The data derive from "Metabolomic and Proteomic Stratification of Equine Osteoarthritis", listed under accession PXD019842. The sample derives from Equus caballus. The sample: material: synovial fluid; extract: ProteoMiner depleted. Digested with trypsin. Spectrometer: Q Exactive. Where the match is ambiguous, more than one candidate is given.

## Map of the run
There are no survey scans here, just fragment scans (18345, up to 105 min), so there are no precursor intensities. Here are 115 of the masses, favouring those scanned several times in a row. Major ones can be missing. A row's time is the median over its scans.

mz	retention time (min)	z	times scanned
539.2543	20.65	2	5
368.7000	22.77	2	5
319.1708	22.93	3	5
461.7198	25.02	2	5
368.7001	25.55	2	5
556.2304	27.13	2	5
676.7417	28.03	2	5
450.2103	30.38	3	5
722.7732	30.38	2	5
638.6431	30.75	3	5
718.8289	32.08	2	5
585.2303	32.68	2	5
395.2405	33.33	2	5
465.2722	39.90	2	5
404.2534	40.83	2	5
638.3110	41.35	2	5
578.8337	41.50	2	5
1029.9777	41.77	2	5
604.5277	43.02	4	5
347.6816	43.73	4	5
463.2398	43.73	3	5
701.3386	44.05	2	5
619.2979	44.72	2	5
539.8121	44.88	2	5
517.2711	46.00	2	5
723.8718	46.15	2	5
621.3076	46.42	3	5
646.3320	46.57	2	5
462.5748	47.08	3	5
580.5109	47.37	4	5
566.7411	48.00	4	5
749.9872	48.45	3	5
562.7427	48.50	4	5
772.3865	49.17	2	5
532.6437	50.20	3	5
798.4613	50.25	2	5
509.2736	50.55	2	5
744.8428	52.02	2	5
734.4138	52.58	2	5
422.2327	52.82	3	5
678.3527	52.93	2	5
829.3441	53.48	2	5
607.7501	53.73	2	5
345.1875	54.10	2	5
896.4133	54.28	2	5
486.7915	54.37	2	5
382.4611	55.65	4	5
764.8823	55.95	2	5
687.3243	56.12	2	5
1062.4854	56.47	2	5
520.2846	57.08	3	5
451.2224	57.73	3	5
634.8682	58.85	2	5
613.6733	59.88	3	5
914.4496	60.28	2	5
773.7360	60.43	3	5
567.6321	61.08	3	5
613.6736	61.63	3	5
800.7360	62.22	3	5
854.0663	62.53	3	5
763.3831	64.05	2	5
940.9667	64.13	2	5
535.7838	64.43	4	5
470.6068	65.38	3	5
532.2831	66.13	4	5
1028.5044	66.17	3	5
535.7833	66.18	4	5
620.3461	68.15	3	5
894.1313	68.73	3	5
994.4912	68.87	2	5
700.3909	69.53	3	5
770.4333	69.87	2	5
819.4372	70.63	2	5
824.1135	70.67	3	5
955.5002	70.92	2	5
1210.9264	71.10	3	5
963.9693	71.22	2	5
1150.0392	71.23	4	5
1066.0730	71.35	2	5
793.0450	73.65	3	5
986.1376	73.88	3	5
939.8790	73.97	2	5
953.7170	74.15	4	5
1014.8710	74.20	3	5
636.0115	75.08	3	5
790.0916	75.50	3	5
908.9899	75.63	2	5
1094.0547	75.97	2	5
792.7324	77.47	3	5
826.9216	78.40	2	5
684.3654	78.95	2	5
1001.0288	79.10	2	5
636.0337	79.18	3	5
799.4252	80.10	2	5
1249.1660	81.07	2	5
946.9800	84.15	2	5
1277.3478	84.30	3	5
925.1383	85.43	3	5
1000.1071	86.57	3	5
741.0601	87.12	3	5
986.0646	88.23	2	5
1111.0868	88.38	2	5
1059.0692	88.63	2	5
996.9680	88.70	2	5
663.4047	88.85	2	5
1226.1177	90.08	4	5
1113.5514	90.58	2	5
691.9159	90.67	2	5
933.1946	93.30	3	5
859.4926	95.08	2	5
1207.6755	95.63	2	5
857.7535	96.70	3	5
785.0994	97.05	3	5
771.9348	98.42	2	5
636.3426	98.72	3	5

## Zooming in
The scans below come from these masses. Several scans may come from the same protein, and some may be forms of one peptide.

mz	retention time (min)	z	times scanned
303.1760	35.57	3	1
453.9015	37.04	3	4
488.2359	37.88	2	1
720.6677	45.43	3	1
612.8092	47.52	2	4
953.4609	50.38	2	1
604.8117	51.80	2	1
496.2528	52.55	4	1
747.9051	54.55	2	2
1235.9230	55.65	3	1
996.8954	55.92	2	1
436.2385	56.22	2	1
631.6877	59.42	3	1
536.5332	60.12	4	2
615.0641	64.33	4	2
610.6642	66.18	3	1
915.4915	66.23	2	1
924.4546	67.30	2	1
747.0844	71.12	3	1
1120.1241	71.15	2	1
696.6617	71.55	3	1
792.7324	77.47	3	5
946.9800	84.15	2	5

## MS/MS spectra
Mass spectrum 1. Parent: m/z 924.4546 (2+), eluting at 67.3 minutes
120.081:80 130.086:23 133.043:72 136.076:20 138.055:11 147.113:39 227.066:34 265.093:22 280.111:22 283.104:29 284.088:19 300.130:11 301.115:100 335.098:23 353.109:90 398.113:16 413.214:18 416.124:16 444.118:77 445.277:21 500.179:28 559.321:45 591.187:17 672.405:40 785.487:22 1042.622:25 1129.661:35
First choice: EN[-17.0265]GC[+57.0215]FQSSGLLLNNAIK
ID confidence: 0.40
Next best: ENGC[+57.0215]FQ[-17.0265]SSGLLLNNAIK - 0.30; something else - 0.30
The doubt is over which residue is modified.
From: Pregnancy zone protein (LOC100061763, F6REX3), if the peptide is right
Fragment ions (first sequence): 120.08: imm(F), 130.09: y1-NH3+, 133.04: imm(C(cam)), 147.11: y1+, 227.07: b2+, 284.09: b3+, 300.13: internal NNA, 413.21: internal LNNA, 416.12: a4+, 444.12: b4+, 445.28: y4+, 559.32: y5+, 591.19: b5+, 672.41: y6+, 785.49: y7+, 1042.62: y10+, 1129.66: y11+

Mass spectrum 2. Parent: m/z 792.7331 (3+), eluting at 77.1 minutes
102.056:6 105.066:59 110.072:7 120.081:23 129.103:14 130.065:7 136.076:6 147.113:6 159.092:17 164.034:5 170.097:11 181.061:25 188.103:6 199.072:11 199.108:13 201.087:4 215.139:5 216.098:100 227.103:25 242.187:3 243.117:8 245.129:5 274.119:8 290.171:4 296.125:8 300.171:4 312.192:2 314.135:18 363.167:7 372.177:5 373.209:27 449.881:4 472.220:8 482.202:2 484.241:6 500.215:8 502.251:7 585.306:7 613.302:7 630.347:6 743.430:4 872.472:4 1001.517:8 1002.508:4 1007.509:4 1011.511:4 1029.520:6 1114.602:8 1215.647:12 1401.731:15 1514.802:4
First choice: SQFPESWLWTIEELKEPEK
ID confidence: 0.99
From: Complement C3 (C3, A0A9L0RG95)
Fragment ions: 102.06: imm(E), 120.08: imm(F), 129.10: y1-H2O+, 147.11: y1+, 159.09: imm(W), 188.10: a2+, 199.07: b2-NH3+, 199.11: internal PE-CO, 215.14: internal TI, 216.10: b2+, 227.10: internal PE, 242.19: internal LK, 243.12: y4-NH3++, 245.13: internal FP, 274.12: internal SW, 296.13: internal PES-H2O, 300.17: internal WL, 314.14: internal PES, 363.17: b3+, 372.18: internal IEE, 373.21: y3+, 484.24: y4-H2O+, 500.22: internal PESW, 502.25: y4+, 613.30: internal PESWL, 630.35: y5+, 743.43: y6+, 872.47: y7+, 1001.52: y8+, 1007.51: y16++, 1114.60: y9+, 1215.65: y10+, 1401.73: y11+, 1514.80: y12+

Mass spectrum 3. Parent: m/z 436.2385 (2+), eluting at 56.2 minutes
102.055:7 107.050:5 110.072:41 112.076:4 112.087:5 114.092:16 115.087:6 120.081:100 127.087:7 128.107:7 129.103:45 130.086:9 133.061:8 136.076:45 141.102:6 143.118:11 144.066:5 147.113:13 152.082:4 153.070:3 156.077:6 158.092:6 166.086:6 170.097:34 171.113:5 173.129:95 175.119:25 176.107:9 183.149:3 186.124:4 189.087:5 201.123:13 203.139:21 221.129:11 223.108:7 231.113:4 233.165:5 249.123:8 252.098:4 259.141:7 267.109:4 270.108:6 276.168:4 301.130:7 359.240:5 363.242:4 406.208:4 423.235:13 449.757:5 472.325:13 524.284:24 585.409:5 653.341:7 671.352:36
First choice: ISFFTTR
ID confidence: 0.80
Next best: ISFTFTR - 0.10
Two adjacent residues could be the other way round.
From: non-specific serine/threonine protein kinase (LRRK1, A0A9L0RYZ8), if the peptide is right
Fragment ions (first sequence): 112.09: imm(R-NH3), 120.08: imm(F), 158.09: y1-NH3+, 173.13: a2+, 175.12: y1+, 201.12: b2+, 221.13: internal FT-CO, 231.11: internal FT-H2O, 249.12: internal FT, 259.14: y2-NH3+, 276.17: y2+, 524.28: y4+, 653.34: y5-H2O+, 671.35: y5+

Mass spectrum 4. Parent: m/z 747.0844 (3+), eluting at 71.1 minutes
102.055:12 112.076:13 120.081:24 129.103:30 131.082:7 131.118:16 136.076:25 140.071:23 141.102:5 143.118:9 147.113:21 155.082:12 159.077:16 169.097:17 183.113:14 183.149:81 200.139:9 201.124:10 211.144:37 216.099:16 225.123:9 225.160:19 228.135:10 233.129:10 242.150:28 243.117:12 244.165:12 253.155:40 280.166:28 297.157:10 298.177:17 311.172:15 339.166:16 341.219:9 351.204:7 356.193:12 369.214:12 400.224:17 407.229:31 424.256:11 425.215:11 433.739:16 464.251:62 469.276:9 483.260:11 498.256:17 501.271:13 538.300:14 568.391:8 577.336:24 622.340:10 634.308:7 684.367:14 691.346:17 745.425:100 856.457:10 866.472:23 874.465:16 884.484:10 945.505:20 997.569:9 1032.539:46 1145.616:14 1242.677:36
First choice: LQGGLSQLSLPLSAEPALGPYK
ID confidence: 0.99
From: Pregnancy zone protein (LOC100061763, F6REX3)
Fragment ions: 102.06: imm(E), 129.10: y1-H2O+, 131.08: internal SA-CO, 136.08: imm(Y), 141.10: internal PA-CO, 147.11: y1+, 155.08: internal GP, 159.08: internal SA, 169.10: internal PA, 183.11: internal LS-H2O, 183.15: internal LP-CO, 201.12: internal LS, 211.14: internal LP, 216.10: internal SQ, 225.12: b2-NH3+, 228.14: internal GGL, 242.15: b2+, 280.17: internal SLP-H2O, 298.18: internal SLP, 339.17: b4-NH3+, 356.19: b4+, 369.21: internal PLSA, 407.23: y3+, 464.25: y4+, 469.28: b5+, 498.26: internal PLSAE, 538.30: b6-H2O+, 577.34: y5+, 684.37: b7+, 745.43: y7+, 856.46: y8-H2O+, 866.47: b9-H2O+, 874.47: y8+, 884.48: b9+, 945.51: y9+, 997.57: b10+, 1032.54: y10+, 1145.62: y11+, 1242.68: y12+

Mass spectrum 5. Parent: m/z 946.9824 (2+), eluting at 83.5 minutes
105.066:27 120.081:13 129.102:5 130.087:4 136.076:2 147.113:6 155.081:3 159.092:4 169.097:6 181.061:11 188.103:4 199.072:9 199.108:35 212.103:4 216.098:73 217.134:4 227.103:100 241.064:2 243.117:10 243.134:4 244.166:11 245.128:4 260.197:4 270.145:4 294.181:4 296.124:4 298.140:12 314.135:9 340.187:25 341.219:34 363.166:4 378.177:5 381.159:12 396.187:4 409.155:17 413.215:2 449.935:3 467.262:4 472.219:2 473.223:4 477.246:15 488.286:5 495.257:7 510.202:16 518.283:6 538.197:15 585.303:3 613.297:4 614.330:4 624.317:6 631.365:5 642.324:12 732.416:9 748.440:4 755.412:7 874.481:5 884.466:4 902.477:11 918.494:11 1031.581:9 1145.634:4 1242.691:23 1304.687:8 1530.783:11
Relative to scan 2, this peptide measures about 483.23 Da lighter. Recurring here: scan 2's b2+, b3+ and y1+. Shifted by that mass: that scan's y6+ to 260.20 (y2+ here), y8+ to 518.28 (y4+ here), y9+ to 631.37 (y5+ here), y10+ to 732.42 (y6+ here), y11+ to 918.49 (y7+ here).
First choice: SQFPESWLWTIEELK
ID confidence: 0.99
From: Complement C3 (C3, A0A9L0RG95)
Fragment ions: 120.08: imm(F), 129.10: y1-H2O+, 130.09: y1-NH3+, 147.11: y1+, 159.09: imm(W), 188.10: a2+, 199.07: b2-NH3+, 216.10: b2+, 260.20: y2+, 296.12: internal PES-H2O, 314.14: internal PES, 363.17: b3+, 473.22: internal TIEE, 518.28: y4+, 613.30: internal PESWL, 631.37: y5+, 732.42: y6+, 918.49: y7+, 1031.58: y8+, 1304.69: y10+, 1530.78: y12+

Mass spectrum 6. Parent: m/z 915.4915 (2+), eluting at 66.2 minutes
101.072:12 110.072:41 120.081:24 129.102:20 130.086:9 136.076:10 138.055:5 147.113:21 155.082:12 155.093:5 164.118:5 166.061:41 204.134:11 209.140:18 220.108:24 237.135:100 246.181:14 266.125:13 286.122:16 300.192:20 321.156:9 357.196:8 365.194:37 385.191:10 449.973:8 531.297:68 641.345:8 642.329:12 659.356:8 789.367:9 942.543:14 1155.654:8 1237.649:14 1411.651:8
First choice: VHQYFNVGLIQPGMVK
ID confidence: 0.99
From: Complement C3 (C3, A0A9L0RG95)
Fragment ions: 101.07: imm(Q), 110.07: imm(H), 120.08: imm(F), 129.10: y1-H2O+, 130.09: y1-NH3+, 136.08: imm(Y), 147.11: y1+, 155.08: internal PG, 209.14: a2+, 237.14: b2+, 246.18: y2+, 266.13: internal HQ, 286.12: internal PGM, 365.19: b3+, 385.19: internal PGMV, 531.30: y5+, 641.35: b11-H2O++, 642.33: y6-NH3+, 659.36: y6+, 789.37: b6+, 942.54: y9+, 1155.65: y11+

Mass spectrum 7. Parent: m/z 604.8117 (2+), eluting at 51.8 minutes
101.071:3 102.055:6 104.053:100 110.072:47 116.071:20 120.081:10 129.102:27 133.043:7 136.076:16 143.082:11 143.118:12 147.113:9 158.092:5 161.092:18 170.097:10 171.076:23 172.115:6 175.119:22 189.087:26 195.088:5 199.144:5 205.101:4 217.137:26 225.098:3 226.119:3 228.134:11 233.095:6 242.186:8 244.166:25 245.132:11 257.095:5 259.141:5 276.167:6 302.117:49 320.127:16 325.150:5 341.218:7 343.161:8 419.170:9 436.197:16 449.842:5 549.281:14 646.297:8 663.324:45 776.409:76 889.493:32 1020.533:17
First choice: STMILNLC[+57.0215]TR
ID confidence: 0.99
From: Complement C3 (C3, A0A9L0RG95)
Fragment ions: 104.05: imm(M), 133.04: imm(C(cam)), 158.09: y1-NH3+, 161.09: a2+, 171.08: b2-H2O+, 175.12: y1+, 189.09: b2+, 205.10: internal TM-CO, 217.14: internal MI-CO, 228.13: internal LN, 233.10: internal TM, 245.13: internal MI, 259.14: y2-NH3+, 276.17: y2+, 302.12: b3-H2O+, 320.13: b3+, 341.22: internal ILN, 419.17: y3-NH3+, 436.20: y3+, 549.28: y4+, 646.30: y5-NH3+, 663.32: y5+, 776.41: y6+, 889.49: y7+, 1020.53: y8+

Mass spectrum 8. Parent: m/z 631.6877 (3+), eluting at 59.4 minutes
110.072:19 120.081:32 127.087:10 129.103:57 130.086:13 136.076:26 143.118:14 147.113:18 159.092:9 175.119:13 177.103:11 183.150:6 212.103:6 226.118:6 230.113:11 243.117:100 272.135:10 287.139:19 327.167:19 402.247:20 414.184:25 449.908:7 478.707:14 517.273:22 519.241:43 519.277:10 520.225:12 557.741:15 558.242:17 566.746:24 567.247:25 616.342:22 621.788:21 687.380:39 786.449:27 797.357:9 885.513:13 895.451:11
First choice: DKPIPNETIVVAVDLNR
ID confidence: 0.99
From: Pregnancy zone protein (LOC100061763, F6REX3)
Fragment ions: 175.12: y1+, 226.12: b2-H2O+, 272.14: y2-NH3+, 402.25: y3+, 517.27: y4+, 616.34: y5+, 687.38: y6+, 786.45: y7+, 885.51: y8+, 895.45: b8+

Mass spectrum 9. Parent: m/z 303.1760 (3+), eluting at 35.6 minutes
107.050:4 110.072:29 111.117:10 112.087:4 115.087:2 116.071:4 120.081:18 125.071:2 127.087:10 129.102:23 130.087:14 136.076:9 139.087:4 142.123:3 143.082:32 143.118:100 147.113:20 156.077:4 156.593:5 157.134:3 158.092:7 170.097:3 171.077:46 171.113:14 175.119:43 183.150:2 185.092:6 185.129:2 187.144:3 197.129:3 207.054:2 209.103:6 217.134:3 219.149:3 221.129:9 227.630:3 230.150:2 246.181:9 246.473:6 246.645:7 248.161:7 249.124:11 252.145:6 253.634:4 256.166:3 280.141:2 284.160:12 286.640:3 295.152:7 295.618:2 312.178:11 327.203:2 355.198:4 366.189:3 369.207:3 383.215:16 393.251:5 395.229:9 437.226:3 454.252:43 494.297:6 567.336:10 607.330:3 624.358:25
First choice: GLP[+15.9949]GLAAHR
ID confidence: 0.90
From: Adiponectin A (C1QB, F7BUV8)
Fragment ions: 110.07: imm(H), 112.09: imm(R-NH3), 115.09: internal AA-CO, 143.08: internal AA, 143.12: a2+, 156.59: y2++, 157.13: internal LA-CO, 158.09: y1-NH3+, 171.08: internal P[+15.9949]G, 171.11: b2+, 175.12: y1+, 185.13: internal LA, 209.10: internal AH, 227.63: y4++, 246.47: y7+++, 256.17: a3+, 280.14: internal AAH, 284.16: b3+, 295.15: y2-NH3+, 312.18: y2+, 355.20: internal P[+15.9949]GLA, 366.19: y3-NH3+, 369.21: y7++, 383.22: y3+, 437.23: y4-NH3+, 454.25: y4+, 567.34: y5+, 607.33: y6-NH3+, 624.36: y6+

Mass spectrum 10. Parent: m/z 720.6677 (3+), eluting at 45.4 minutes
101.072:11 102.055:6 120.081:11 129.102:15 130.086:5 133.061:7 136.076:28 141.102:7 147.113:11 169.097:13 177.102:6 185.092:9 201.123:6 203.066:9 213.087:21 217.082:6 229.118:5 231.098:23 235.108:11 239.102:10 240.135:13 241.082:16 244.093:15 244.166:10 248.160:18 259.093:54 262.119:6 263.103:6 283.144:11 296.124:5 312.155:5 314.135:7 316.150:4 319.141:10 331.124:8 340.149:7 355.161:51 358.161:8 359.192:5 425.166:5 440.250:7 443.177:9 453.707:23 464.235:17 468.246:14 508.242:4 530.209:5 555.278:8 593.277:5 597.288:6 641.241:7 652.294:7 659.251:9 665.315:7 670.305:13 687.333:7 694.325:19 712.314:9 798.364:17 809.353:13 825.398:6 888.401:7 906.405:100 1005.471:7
First choice: EEVPAADLSDQVPDTESETK
ID confidence: 0.99
From: Complement C3 (C3, A0A9L0RG95)
Fragment ions: 101.07: imm(Q), 102.06: a1+, 129.10: y1-H2O+, 130.09: y1-NH3+, 141.10: internal PA-CO, 147.11: y1+, 169.10: internal PA, 185.09: internal PD-CO, 201.12: internal LS, 203.07: internal SD, 213.09: internal PD, 217.08: internal DT, 229.12: internal EV, 231.10: a2+, 240.14: internal PAA, 241.08: b2-H2O+, 244.09: internal DQ, 248.16: y2+, 259.09: b2+, 296.12: internal PDT-H2O, 312.16: internal VPD, 314.14: internal PDT, 316.15: internal DLS, 331.12: internal SDQ, 340.15: b3-H2O+, 355.16: internal PAAD, 358.16: b3+, 359.19: y3-H2O+, 443.18: internal PDTE, 453.71: y8++, 464.24: y4+, 468.25: internal PAADL, 508.24: b5-H2O+, 530.21: internal PDTES, 555.28: internal PAADLS, 593.28: y5+, 597.29: b6+, 659.25: internal PDTESE, 694.33: y6+, 712.31: b7+, 809.35: y7+, 825.40: b8+, 888.40: y8-H2O+, 906.41: y8+, 1005.47: y9+

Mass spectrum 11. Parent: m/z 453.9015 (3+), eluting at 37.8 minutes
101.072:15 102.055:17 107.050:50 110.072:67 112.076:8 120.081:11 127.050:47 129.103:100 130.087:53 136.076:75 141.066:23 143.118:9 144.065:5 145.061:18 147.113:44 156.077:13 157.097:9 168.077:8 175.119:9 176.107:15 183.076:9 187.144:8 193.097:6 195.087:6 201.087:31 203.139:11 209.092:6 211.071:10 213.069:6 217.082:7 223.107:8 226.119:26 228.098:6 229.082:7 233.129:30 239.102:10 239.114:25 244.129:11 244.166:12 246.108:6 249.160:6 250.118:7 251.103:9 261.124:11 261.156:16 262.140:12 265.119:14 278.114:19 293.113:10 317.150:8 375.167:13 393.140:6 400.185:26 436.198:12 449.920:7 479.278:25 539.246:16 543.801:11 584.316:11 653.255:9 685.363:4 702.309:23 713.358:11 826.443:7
First choice: none found

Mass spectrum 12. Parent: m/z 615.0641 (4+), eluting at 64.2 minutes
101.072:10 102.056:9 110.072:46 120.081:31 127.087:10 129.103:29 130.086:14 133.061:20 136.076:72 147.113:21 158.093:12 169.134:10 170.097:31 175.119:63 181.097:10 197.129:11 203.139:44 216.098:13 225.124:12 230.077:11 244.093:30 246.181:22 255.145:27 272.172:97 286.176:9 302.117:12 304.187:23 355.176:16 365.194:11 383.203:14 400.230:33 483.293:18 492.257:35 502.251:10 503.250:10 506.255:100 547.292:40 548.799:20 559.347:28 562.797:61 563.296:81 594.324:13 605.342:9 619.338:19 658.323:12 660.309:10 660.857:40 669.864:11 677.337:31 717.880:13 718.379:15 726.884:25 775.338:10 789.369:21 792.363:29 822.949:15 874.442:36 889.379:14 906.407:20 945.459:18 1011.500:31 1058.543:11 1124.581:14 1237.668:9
First choice: DQVIRFDHLITNVNDNYQPR
ID confidence: 0.99
From: Adiponectin A (C1QB, F7BUV8)
Fragment ions: 101.07: imm(Q), 110.07: imm(H), 120.08: imm(F), 136.08: imm(Y), 158.09: y1-NH3+, 175.12: y1+, 216.10: a2+, 230.08: internal ND, 244.09: b2+, 255.15: y2-NH3+, 272.17: y2+, 383.20: y3-NH3+, 400.23: y3+, 506.26: b8++, 562.80: b9++, 563.30: y4+, 619.34: b10++, 658.32: y11-H2O++, 660.31: y5-NH3+, 660.86: b11-H2O++, 669.86: b11++, 677.34: y5+, 717.88: b12-H2O++, 718.38: b12-H2O++ iso1, 726.88: b12++, 775.34: y6-NH3+, 792.36: y6+, 874.44: b7+, 889.38: y7-NH3+, 906.41: y7+, 1011.50: b8+, 1124.58: b9+, 1237.67: b10+
Apparently also in the isolation window: VHQYFNVGLIQPGM[+15.9949]VK (3+, m/z 616.00): 147.11: y1+, 246.18: y2+, 365.19: b3+, 547.29: y5+, 789.37: b6+, 945.46: b8+, 1058.54: b9+

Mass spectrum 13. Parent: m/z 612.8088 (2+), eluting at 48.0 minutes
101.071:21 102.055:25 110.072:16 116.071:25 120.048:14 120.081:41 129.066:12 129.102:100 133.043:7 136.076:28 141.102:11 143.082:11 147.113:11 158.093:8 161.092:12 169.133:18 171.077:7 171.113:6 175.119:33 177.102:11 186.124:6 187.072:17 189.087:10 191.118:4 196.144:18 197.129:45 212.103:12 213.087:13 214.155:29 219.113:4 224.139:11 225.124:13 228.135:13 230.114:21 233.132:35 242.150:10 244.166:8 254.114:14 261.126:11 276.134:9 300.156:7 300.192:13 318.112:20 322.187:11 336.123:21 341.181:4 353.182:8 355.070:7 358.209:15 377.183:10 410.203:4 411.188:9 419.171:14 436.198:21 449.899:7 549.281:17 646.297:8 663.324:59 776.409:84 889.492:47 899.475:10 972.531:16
Relative to scan 7, the neutral mass is about 15.99 Da heavier. Recurring here: scan 7's b2+, y1+, y3+, y4+, y5+, y6+ and y7+. Moved by the same mass: that scan's b3+ to 336.12.
First choice: STM[+15.9949]ILNLC[+57.0215]TR
ID confidence: 0.99
From: Complement C3 (C3, A0A9L0RG95)
Fragment ions: 133.04: imm(C(cam)), 158.09: y1-NH3+, 161.09: a2+, 171.08: b2-H2O+, 175.12: y1+, 189.09: b2+, 318.11: b3-H2O+, 336.12: b3+, 419.17: y3-NH3+, 436.20: y3+, 549.28: y4+, 646.30: y5-NH3+, 663.32: y5+, 776.41: y6+, 889.49: y7+, 972.53: y8-CH4SO+

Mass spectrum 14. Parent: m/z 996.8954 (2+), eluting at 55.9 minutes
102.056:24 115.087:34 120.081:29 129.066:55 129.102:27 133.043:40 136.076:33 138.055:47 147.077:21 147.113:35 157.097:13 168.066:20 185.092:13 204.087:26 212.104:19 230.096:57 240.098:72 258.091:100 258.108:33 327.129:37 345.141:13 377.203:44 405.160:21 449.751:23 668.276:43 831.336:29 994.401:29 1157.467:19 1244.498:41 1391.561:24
First choice: EQSPC[+57.0215]FSYYYC[+57.0215]MTEK
ID confidence: 0.99
From: Alpha-2-macroglobulin (A2M, F6QAD8)
Fragment ions: 102.06: a1+, 120.08: imm(F), 129.10: y1-H2O+, 133.04: imm(C(cam)), 136.08: imm(Y), 147.11: y1+, 157.10: internal SP-CO, 185.09: internal SP, 230.10: internal PC[+57.0215]-CO, 240.10: b2-H2O+, 258.09: internal PC[+57.0215], 258.11: b2+, 327.13: b3-H2O+, 345.14: b3+, 377.20: y3+, 405.16: internal PC[+57.0215]F, 668.28: y5+, 831.34: y6+, 994.40: y7+, 1157.47: y8+, 1244.50: y9+, 1391.56: y10+

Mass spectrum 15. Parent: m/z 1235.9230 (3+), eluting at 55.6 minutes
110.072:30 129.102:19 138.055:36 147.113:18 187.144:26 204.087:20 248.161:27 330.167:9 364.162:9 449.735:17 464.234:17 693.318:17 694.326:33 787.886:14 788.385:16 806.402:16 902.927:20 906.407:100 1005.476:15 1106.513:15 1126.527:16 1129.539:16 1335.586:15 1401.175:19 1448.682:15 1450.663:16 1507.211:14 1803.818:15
Relative to scan 10, the neutral mass is about 1545.77 Da heavier. The peaks in common include scan 10's y1+, y2+, y4+, y6+, y8+ and y9+.
First choice: TLDPEHLGQN[+0.9840]GVQREEVPAADLSDQVPDTESETK
ID confidence: 0.85
Next best: something else - 0.15
From: Complement C3 (C3, A0A9L0RG95)
Fragment ions: 110.07: imm(H), 129.10: y1-H2O+, 147.11: y1+, 187.14: a2+, 248.16: y2+, 330.17: b3+, 364.16: internal PEH, 464.23: y4+, 693.32: b6+, 694.33: y6+, 788.39: b7-H2O+, 806.40: b7+, 902.93: b16++, 906.41: y8+, 1005.48: y9+, 1106.51: b10+, 1129.54: b21++, 1335.59: y12+, 1448.68: y13+, 1450.66: y27++, 1507.21: y28++

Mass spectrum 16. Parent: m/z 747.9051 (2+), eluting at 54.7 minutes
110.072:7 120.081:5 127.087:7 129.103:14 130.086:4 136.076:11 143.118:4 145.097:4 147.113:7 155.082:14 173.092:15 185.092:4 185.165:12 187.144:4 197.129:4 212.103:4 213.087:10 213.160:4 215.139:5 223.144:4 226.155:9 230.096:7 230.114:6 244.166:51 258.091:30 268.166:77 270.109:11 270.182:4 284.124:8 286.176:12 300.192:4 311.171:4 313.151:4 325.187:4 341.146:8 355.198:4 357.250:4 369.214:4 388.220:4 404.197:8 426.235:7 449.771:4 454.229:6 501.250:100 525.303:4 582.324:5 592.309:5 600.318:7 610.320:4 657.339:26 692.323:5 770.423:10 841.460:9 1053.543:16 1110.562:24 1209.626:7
First choice: ATLVGPDALGVPC[+57.0215]PK
ID confidence: 0.99
From: Procollagen C-endopeptidase enhancer (PCOLCE, F6WZ69)
Fragment ions: 129.10: y1-H2O+, 130.09: y1-NH3+, 145.10: a2+, 147.11: y1+, 155.08: b2-H2O+, 173.09: b2+, 185.09: internal PD-CO, 185.17: internal LV-CO, 187.14: internal TL-CO, 197.13: internal VP, 213.09: internal PD, 213.16: internal LV, 215.14: internal TL, 226.16: y2-H2O+, 230.10: internal PC[+57.0215]-CO, 244.17: y2+, 258.09: internal PC[+57.0215], 268.17: b3-H2O+, 270.11: internal GPD, 270.18: internal LVG, 284.12: internal PDA, 286.18: b3+, 341.15: internal GPDA, 404.20: y3+, 454.23: internal PDALG, 501.25: y4+, 600.32: y5+, 657.34: y6+, 770.42: y7+, 841.46: y8+, 1053.54: y10+, 1110.56: y11+, 1209.63: y12+

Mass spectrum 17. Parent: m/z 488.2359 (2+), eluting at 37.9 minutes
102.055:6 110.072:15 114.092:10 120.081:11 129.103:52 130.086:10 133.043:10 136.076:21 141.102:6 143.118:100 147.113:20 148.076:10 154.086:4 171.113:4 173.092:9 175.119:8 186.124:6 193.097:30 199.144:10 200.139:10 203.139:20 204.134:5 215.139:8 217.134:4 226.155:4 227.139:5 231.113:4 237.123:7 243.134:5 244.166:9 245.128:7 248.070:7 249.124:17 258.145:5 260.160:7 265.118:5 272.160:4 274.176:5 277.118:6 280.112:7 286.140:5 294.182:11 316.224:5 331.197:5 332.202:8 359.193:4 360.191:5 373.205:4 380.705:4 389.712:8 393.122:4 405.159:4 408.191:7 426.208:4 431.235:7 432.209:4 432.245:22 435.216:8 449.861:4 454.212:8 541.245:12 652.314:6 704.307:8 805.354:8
First choice: [+57.0215]-ITYSC[+57.0215]FK
ID confidence: 0.85
Next best: something else - 0.15
From: Complement component 4 binding protein alpha (C4BPA, A0A3Q2HVB6)
Fragment ions: 120.08: imm(F), 129.10: y1-H2O+, 130.09: y1-NH3+, 133.04: imm(C(cam)), 136.08: imm(Y), 143.12: a1+, 147.11: y1+, 171.11: b1+, 244.17: a2+, 272.16: b2+, 294.18: y2+, 454.21: y3+, 541.25: y4+, 704.31: y5+, 805.35: y6+

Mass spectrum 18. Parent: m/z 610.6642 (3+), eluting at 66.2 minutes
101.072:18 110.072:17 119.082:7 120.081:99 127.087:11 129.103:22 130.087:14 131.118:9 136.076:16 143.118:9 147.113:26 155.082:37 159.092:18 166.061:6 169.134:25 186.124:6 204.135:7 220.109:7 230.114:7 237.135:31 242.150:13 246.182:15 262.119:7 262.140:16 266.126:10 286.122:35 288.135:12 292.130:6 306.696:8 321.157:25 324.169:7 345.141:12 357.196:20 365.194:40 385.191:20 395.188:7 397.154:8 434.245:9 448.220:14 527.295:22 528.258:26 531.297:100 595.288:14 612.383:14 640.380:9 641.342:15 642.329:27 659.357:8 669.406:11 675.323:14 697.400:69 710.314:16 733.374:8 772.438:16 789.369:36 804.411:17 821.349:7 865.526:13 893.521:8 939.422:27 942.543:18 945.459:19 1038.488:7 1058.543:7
Same neutral mass as scan 6, at another charge and at about the same time. Recurring here: scan 6's b2+, b3+, b6+, y1+, y2+, y5+, y6+ and y9+.
First choice: VHQYFNVGLIQPGMVK
ID confidence: 0.99
From: Complement C3 (C3, A0A9L0RG95)
Fragment ions: 101.07: imm(Q), 110.07: imm(H), 120.08: imm(F), 127.09: internal PG-CO, 129.10: y1-H2O+, 130.09: y1-NH3+, 136.08: imm(Y), 147.11: y1+, 155.08: internal PG, 237.14: b2+, 242.15: internal IQ, 246.18: y2+, 262.12: internal FN, 266.13: internal HQ, 286.12: internal PGM, 292.13: internal QY, 365.19: b3+, 385.19: internal PGMV, 395.19: b6++, 434.25: y4+, 528.26: b4+, 531.30: y5+, 641.34: b11-H2O++, 642.33: y6-NH3+, 659.36: y6+, 675.32: b5+, 772.44: y7+, 789.37: b6+, 942.54: y9+, 945.46: b8+, 1058.54: b9+
Apparently also in the isolation window: LREQLGPVTQDFWDK (3+, m/z 611.32): 262.14: y2+, 448.22: y3+, 527.30: b4+, 595.29: y4+, 640.38: b5+, 697.40: b6+, 710.31: y5+, 893.52: b8+, 939.42: y7+, 1038.49: y8+

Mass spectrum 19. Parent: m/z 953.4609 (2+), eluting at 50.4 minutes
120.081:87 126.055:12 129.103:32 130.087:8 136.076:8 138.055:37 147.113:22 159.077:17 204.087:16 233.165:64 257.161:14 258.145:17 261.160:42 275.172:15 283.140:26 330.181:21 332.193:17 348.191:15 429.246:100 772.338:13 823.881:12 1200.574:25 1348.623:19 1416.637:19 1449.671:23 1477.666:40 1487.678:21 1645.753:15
First choice: FLSAATDGNRWEEPGQK
ID confidence: 0.99
From: a variant or close relative of Complement C3 (C3, A0A9L0RG95)
Fragment ions: 120.08: imm(F), 129.10: y1-H2O+, 130.09: y1-NH3+, 147.11: y1+, 159.08: internal SA, 233.17: a2+, 257.16: y2-H2O+, 258.15: y2-NH3+, 261.16: b2+, 275.17: y2+, 283.14: internal PGQ, 330.18: b3-H2O+, 332.19: y3+, 348.19: b3+, 429.25: y4+, 1200.57: y10+, 1348.62: b12+, 1416.64: y12+, 1449.67: a13+, 1477.67: b13+, 1487.68: y13+, 1645.75: y15+

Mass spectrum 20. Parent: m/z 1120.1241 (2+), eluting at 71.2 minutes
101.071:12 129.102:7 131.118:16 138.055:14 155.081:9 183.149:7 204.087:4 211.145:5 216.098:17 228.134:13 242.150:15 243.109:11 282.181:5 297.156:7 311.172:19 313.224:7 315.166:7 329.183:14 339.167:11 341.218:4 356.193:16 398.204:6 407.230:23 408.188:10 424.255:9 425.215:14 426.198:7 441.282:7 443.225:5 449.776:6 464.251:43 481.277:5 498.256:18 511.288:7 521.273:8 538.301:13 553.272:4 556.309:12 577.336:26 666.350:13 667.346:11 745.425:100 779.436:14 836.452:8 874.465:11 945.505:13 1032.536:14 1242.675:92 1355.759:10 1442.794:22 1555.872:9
Same neutral mass as scan 4, in a different charge state and at about the same time. Shared peaks include that scan's y3+, y4+, y5+, y7+, y8+, y9+, y10+ and y12+.
First choice: LQGGLSQLSLPLSAEPALGPYK
ID confidence: 0.90
Next best: LQGGSLQLSLPLSAEPALGPYK - 0.10
Two adjacent residues could be the other way round.
From: Pregnancy zone protein (LOC100061763, F6REX3)
Fragment ions (first sequence): 101.07: imm(Q), 129.10: y1-H2O+, 155.08: internal GP, 183.15: internal LP-CO, 211.15: internal LP, 216.10: internal SQ, 228.13: internal GGL, 242.15: b2+, 243.11: internal QGG, 282.18: internal PAL, 311.17: internal LSQ-H2O, 315.17: internal GGLS, 329.18: internal LSQ, 339.17: b4-NH3+, 356.19: b4+, 407.23: y3+, 464.25: y4+, 498.26: internal PLSAE, 538.30: b6-H2O+, 556.31: b6+, 577.34: y5+, 667.35: b7-NH3+, 745.43: y7+, 779.44: b8-H2O+, 874.47: y8+, 945.51: y9+, 1032.54: y10+, 1242.68: y12+, 1355.76: y13+, 1442.79: y14+, 1555.87: y15+

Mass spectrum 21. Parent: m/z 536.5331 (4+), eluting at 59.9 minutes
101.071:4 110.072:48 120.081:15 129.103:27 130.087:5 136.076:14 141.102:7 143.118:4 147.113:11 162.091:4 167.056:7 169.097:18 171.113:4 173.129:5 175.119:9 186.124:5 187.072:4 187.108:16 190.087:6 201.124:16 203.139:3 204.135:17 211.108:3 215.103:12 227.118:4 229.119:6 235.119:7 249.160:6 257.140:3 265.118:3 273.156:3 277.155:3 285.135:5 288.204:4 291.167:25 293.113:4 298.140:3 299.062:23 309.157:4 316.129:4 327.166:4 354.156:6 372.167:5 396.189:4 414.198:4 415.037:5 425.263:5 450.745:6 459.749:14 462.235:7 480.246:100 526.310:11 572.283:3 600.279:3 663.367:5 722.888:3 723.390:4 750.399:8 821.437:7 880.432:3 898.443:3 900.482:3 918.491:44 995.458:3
First choice: VDLSFHPTQSLPASHTHLR
ID confidence: 0.99
From: Alpha-2-macroglobulin (A2M, F6QAD8)
Fragment ions: 101.07: imm(Q), 110.07: imm(H), 120.08: imm(F), 175.12: y1+, 187.11: a2+, 215.10: b2+, 288.20: y2+, 309.16: internal PTQ-H2O, 327.17: internal PTQ, 354.16: internal SFH-H2O, 372.17: internal SFH, 414.20: internal PTQS, 425.26: y3+, 450.75: y8-H2O++, 459.75: y8++, 526.31: y4+, 663.37: y5+, 722.89: y13++, 723.39: y13++ iso1, 750.40: y6+, 821.44: y7+, 900.48: y8-H2O+, 918.49: y8+

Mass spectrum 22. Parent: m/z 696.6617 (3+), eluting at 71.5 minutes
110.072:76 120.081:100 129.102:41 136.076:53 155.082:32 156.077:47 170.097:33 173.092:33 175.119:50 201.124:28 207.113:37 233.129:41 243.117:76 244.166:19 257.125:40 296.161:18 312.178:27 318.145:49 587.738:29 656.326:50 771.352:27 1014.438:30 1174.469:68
First choice: [-17.0265]-QALLSFTAVC[+57.0215]QDDGTWHR
ID confidence: 0.90
From: Complement C1r subcomponent (C1R, F6Z5L1)
Fragment ions: 110.07: imm(H), 120.08: imm(F), 155.08: a2+, 173.09: internal TA, 175.12: y1+, 201.12: internal LS, 296.16: b3+, 312.18: y2+, 587.74: y9++, 656.33: y5+, 771.35: y6+, 1014.44: y8+, 1174.47: y9+

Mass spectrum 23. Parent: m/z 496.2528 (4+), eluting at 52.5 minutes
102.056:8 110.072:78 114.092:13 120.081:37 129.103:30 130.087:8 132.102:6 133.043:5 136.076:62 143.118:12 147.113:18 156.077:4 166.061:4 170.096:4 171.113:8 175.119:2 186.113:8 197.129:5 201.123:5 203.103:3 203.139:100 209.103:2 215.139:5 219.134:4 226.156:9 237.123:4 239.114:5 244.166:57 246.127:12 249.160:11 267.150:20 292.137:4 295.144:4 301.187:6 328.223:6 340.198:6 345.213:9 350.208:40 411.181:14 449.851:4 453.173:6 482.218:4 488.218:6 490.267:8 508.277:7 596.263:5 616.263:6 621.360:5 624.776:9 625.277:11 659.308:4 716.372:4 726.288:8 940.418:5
First choice: C[+57.0215]IHAEDITHNGIIYTPK
ID confidence: 0.99
From: Pregnancy zone protein (LOC100061763, F6REX3)
Fragment ions: 102.06: imm(E), 110.07: imm(H), 129.10: y1-H2O+, 130.09: y1-NH3+, 133.04: a1+, 136.08: imm(Y), 143.12: internal GI-CO, 147.11: y1+, 171.11: internal GI, 197.13: internal IT-H2O, 209.10: internal HA, 215.14: internal IT, 226.16: y2-H2O+, 239.11: internal TH, 244.17: y2+, 246.13: a2+, 345.21: y3+, 411.18: b3+, 453.17: internal HAED, 482.22: b4+, 490.27: y4-H2O+, 508.28: y4+, 596.26: b10++, 616.26: b11-NH3++, 621.36: y5+, 624.78: b11++, 625.28: b11++ iso1, 726.29: b6+, 940.42: b8+

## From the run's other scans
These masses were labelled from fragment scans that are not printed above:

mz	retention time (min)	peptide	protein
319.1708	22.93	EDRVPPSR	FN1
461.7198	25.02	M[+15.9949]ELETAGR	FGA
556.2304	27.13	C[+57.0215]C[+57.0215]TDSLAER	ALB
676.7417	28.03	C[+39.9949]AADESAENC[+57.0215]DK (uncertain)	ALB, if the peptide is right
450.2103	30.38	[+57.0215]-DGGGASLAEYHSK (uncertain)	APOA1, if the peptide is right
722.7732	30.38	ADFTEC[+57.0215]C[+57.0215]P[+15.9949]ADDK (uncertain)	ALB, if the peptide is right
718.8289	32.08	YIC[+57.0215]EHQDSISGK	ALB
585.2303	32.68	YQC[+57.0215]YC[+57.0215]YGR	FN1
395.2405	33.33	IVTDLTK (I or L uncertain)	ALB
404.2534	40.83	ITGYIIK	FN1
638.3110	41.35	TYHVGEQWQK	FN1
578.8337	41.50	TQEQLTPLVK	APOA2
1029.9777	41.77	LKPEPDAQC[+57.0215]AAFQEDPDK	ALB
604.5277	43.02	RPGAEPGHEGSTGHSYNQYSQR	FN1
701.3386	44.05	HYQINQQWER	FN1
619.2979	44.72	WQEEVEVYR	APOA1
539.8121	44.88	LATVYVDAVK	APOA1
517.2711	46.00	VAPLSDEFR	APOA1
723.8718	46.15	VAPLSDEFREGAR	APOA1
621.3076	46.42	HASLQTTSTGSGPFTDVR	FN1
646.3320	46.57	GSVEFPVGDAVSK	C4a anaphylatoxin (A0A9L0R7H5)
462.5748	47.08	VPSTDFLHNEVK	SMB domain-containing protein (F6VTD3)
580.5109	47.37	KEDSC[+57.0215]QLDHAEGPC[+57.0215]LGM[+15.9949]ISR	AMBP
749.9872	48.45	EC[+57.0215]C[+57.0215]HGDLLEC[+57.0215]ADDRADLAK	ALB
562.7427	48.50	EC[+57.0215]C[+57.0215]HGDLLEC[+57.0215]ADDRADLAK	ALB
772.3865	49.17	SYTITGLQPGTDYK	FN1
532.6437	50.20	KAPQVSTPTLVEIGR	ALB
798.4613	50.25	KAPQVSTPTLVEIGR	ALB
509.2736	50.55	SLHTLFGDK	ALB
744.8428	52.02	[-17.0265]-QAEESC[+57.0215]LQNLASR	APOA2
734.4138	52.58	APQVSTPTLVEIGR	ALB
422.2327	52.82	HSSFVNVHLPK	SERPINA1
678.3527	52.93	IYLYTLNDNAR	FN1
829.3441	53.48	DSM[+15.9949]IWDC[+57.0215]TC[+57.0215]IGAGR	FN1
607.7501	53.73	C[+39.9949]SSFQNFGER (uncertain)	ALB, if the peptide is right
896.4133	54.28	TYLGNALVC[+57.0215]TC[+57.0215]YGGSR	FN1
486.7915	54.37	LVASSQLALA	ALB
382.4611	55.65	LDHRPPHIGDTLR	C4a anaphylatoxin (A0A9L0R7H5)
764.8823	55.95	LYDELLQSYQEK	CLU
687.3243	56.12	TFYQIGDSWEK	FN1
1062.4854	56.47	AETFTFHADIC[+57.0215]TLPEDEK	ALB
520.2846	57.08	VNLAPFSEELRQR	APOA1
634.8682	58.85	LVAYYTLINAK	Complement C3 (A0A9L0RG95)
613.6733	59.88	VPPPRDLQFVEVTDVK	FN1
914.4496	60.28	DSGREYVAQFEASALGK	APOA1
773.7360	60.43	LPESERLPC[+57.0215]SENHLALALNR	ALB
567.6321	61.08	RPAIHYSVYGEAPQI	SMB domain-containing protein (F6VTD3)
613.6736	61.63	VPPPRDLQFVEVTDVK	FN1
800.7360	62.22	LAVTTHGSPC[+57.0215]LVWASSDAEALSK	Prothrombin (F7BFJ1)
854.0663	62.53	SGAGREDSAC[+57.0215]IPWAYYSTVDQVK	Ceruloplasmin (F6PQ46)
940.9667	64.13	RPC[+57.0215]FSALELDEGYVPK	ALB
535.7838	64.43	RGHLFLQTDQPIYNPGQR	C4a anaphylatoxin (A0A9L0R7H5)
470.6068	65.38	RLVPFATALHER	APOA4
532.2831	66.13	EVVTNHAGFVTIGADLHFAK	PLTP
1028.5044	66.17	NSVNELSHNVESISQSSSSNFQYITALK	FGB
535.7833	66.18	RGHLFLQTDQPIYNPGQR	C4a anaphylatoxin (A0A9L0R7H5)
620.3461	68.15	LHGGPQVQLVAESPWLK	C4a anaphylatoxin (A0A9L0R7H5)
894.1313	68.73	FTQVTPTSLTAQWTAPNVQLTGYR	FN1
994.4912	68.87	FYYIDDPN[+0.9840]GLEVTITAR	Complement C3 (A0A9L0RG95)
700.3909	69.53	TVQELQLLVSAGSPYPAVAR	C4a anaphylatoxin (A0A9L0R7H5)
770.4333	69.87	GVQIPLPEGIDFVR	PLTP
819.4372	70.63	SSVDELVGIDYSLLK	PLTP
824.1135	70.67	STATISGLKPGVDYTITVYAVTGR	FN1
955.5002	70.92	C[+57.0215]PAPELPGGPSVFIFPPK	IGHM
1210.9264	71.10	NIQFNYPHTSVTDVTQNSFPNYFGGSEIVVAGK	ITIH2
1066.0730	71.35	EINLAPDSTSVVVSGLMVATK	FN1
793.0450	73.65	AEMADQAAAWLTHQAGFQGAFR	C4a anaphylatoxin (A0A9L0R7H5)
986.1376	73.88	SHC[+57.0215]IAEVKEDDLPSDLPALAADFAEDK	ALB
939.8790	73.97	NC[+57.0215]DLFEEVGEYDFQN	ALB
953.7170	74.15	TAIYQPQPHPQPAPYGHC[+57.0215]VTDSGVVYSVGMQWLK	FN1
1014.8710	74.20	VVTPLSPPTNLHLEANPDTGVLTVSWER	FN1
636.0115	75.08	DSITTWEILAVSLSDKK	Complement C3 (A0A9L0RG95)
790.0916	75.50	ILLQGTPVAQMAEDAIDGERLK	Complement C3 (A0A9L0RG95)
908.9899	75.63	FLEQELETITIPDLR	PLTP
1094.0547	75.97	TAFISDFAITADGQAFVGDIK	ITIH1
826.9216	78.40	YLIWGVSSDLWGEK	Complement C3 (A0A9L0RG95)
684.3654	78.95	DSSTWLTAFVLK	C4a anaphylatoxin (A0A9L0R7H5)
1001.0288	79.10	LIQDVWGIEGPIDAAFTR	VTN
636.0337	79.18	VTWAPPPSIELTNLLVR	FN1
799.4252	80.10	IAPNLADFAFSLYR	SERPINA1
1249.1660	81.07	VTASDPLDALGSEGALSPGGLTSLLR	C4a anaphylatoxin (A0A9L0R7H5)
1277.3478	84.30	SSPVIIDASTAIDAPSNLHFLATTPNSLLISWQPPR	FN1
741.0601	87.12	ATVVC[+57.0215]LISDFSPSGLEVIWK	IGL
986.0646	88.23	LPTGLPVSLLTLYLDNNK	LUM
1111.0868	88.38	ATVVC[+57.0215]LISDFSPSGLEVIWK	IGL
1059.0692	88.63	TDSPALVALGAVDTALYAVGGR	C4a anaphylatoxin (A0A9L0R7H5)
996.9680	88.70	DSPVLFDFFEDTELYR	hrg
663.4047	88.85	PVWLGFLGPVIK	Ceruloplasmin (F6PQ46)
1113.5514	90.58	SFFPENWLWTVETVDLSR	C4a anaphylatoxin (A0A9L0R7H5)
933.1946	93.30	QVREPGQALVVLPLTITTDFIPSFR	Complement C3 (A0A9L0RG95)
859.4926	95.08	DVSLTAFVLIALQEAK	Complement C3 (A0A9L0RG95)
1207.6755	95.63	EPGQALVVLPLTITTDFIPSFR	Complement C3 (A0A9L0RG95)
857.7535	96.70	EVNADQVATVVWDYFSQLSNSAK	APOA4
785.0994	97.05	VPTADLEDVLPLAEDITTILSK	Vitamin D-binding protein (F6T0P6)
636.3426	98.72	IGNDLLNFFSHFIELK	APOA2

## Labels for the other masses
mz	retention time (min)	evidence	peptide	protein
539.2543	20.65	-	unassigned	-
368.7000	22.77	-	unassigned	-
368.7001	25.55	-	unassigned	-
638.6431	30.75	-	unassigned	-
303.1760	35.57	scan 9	GLP[+15.9949]GLAAHR	C1QB
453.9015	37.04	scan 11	unassigned	-
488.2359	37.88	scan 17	[+57.0215]-ITYSC[+57.0215]FK	C4BPA
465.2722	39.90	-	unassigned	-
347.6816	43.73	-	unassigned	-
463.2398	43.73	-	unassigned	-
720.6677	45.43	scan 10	EEVPAADLSDQVPDTESETK	Complement C3 (A0A9L0RG95)
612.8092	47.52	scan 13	STM[+15.9949]ILNLC[+57.0215]TR	Complement C3 (A0A9L0RG95)
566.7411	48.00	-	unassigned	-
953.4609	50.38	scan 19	FLSAATDGNRWEEPGQK	a variant or close relative of Complement C3 (A0A9L0RG95)
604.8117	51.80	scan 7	STMILNLC[+57.0215]TR	Complement C3 (A0A9L0RG95)
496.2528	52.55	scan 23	C[+57.0215]IHAEDITHNGIIYTPK	Pregnancy zone protein (F6REX3)
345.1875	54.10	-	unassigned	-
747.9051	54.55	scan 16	ATLVGPDALGVPC[+57.0215]PK	PCOLCE
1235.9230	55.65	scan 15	TLDPEHLGQN[+0.9840]GVQREEVPAADLSDQVPDTESETK	Complement C3 (A0A9L0RG95)
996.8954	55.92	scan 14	EQSPC[+57.0215]FSYYYC[+57.0215]MTEK	A2M
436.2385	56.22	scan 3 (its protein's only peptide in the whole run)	ISFFTTR (uncertain)	LRRK1, if the peptide is right (rests on one peptide)
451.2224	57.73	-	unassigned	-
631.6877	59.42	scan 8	DKPIPNETIVVAVDLNR	Pregnancy zone protein (F6REX3)
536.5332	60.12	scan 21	VDLSFHPTQSLPASHTHLR	A2M
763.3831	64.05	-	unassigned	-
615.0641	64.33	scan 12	DQVIRFDHLITNVNDNYQPR	C1QB
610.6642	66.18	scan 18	VHQYFNVGLIQPGMVK	Complement C3 (A0A9L0RG95)
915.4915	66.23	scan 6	VHQYFNVGLIQPGMVK	Complement C3 (A0A9L0RG95)
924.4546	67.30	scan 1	EN[-17.0265]GC[+57.0215]FQSSGLLLNNAIK (only a guess)	Pregnancy zone protein (F6REX3), if the peptide is right
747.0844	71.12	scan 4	LQGGLSQLSLPLSAEPALGPYK	Pregnancy zone protein (F6REX3)
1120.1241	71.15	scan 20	LQGGLSQLSLPLSAEPALGPYK	Pregnancy zone protein (F6REX3)
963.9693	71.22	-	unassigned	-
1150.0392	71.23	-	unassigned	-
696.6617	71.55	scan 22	[-17.0265]-QALLSFTAVC[+57.0215]QDDGTWHR	C1R
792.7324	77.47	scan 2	SQFPESWLWTIEELKEPEK	Complement C3 (A0A9L0RG95)
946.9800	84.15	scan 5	SQFPESWLWTIEELK	Complement C3 (A0A9L0RG95)
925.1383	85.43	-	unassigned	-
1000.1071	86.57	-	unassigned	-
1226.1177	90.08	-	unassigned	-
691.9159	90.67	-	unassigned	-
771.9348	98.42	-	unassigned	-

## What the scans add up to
- Scans 2, 5, 6, 7, 10, 13, 15, 18 and 19: 7 peptides of Complement C3 (C3, A0A9L0RG95) or of its close relatives.
- Scans 4, 8, 20 and 23: 3 peptides of Pregnancy zone protein (LOC100061763, F6REX3). These scans cover residues 180-201, 374-390 and 641-657 of its 1477 residues. Scan 1 may belong here too.
- Scans 9 and 12: 2 peptides of Adiponectin A (C1QB, F7BUV8). These scans cover residues 62-70 and 136-155 of its 252 residues.
- Scans 14 and 21: 2 peptides of Alpha-2-macroglobulin (A2M, F6QAD8). These scans cover residues 428-442 and 570-588 of its 1467 residues.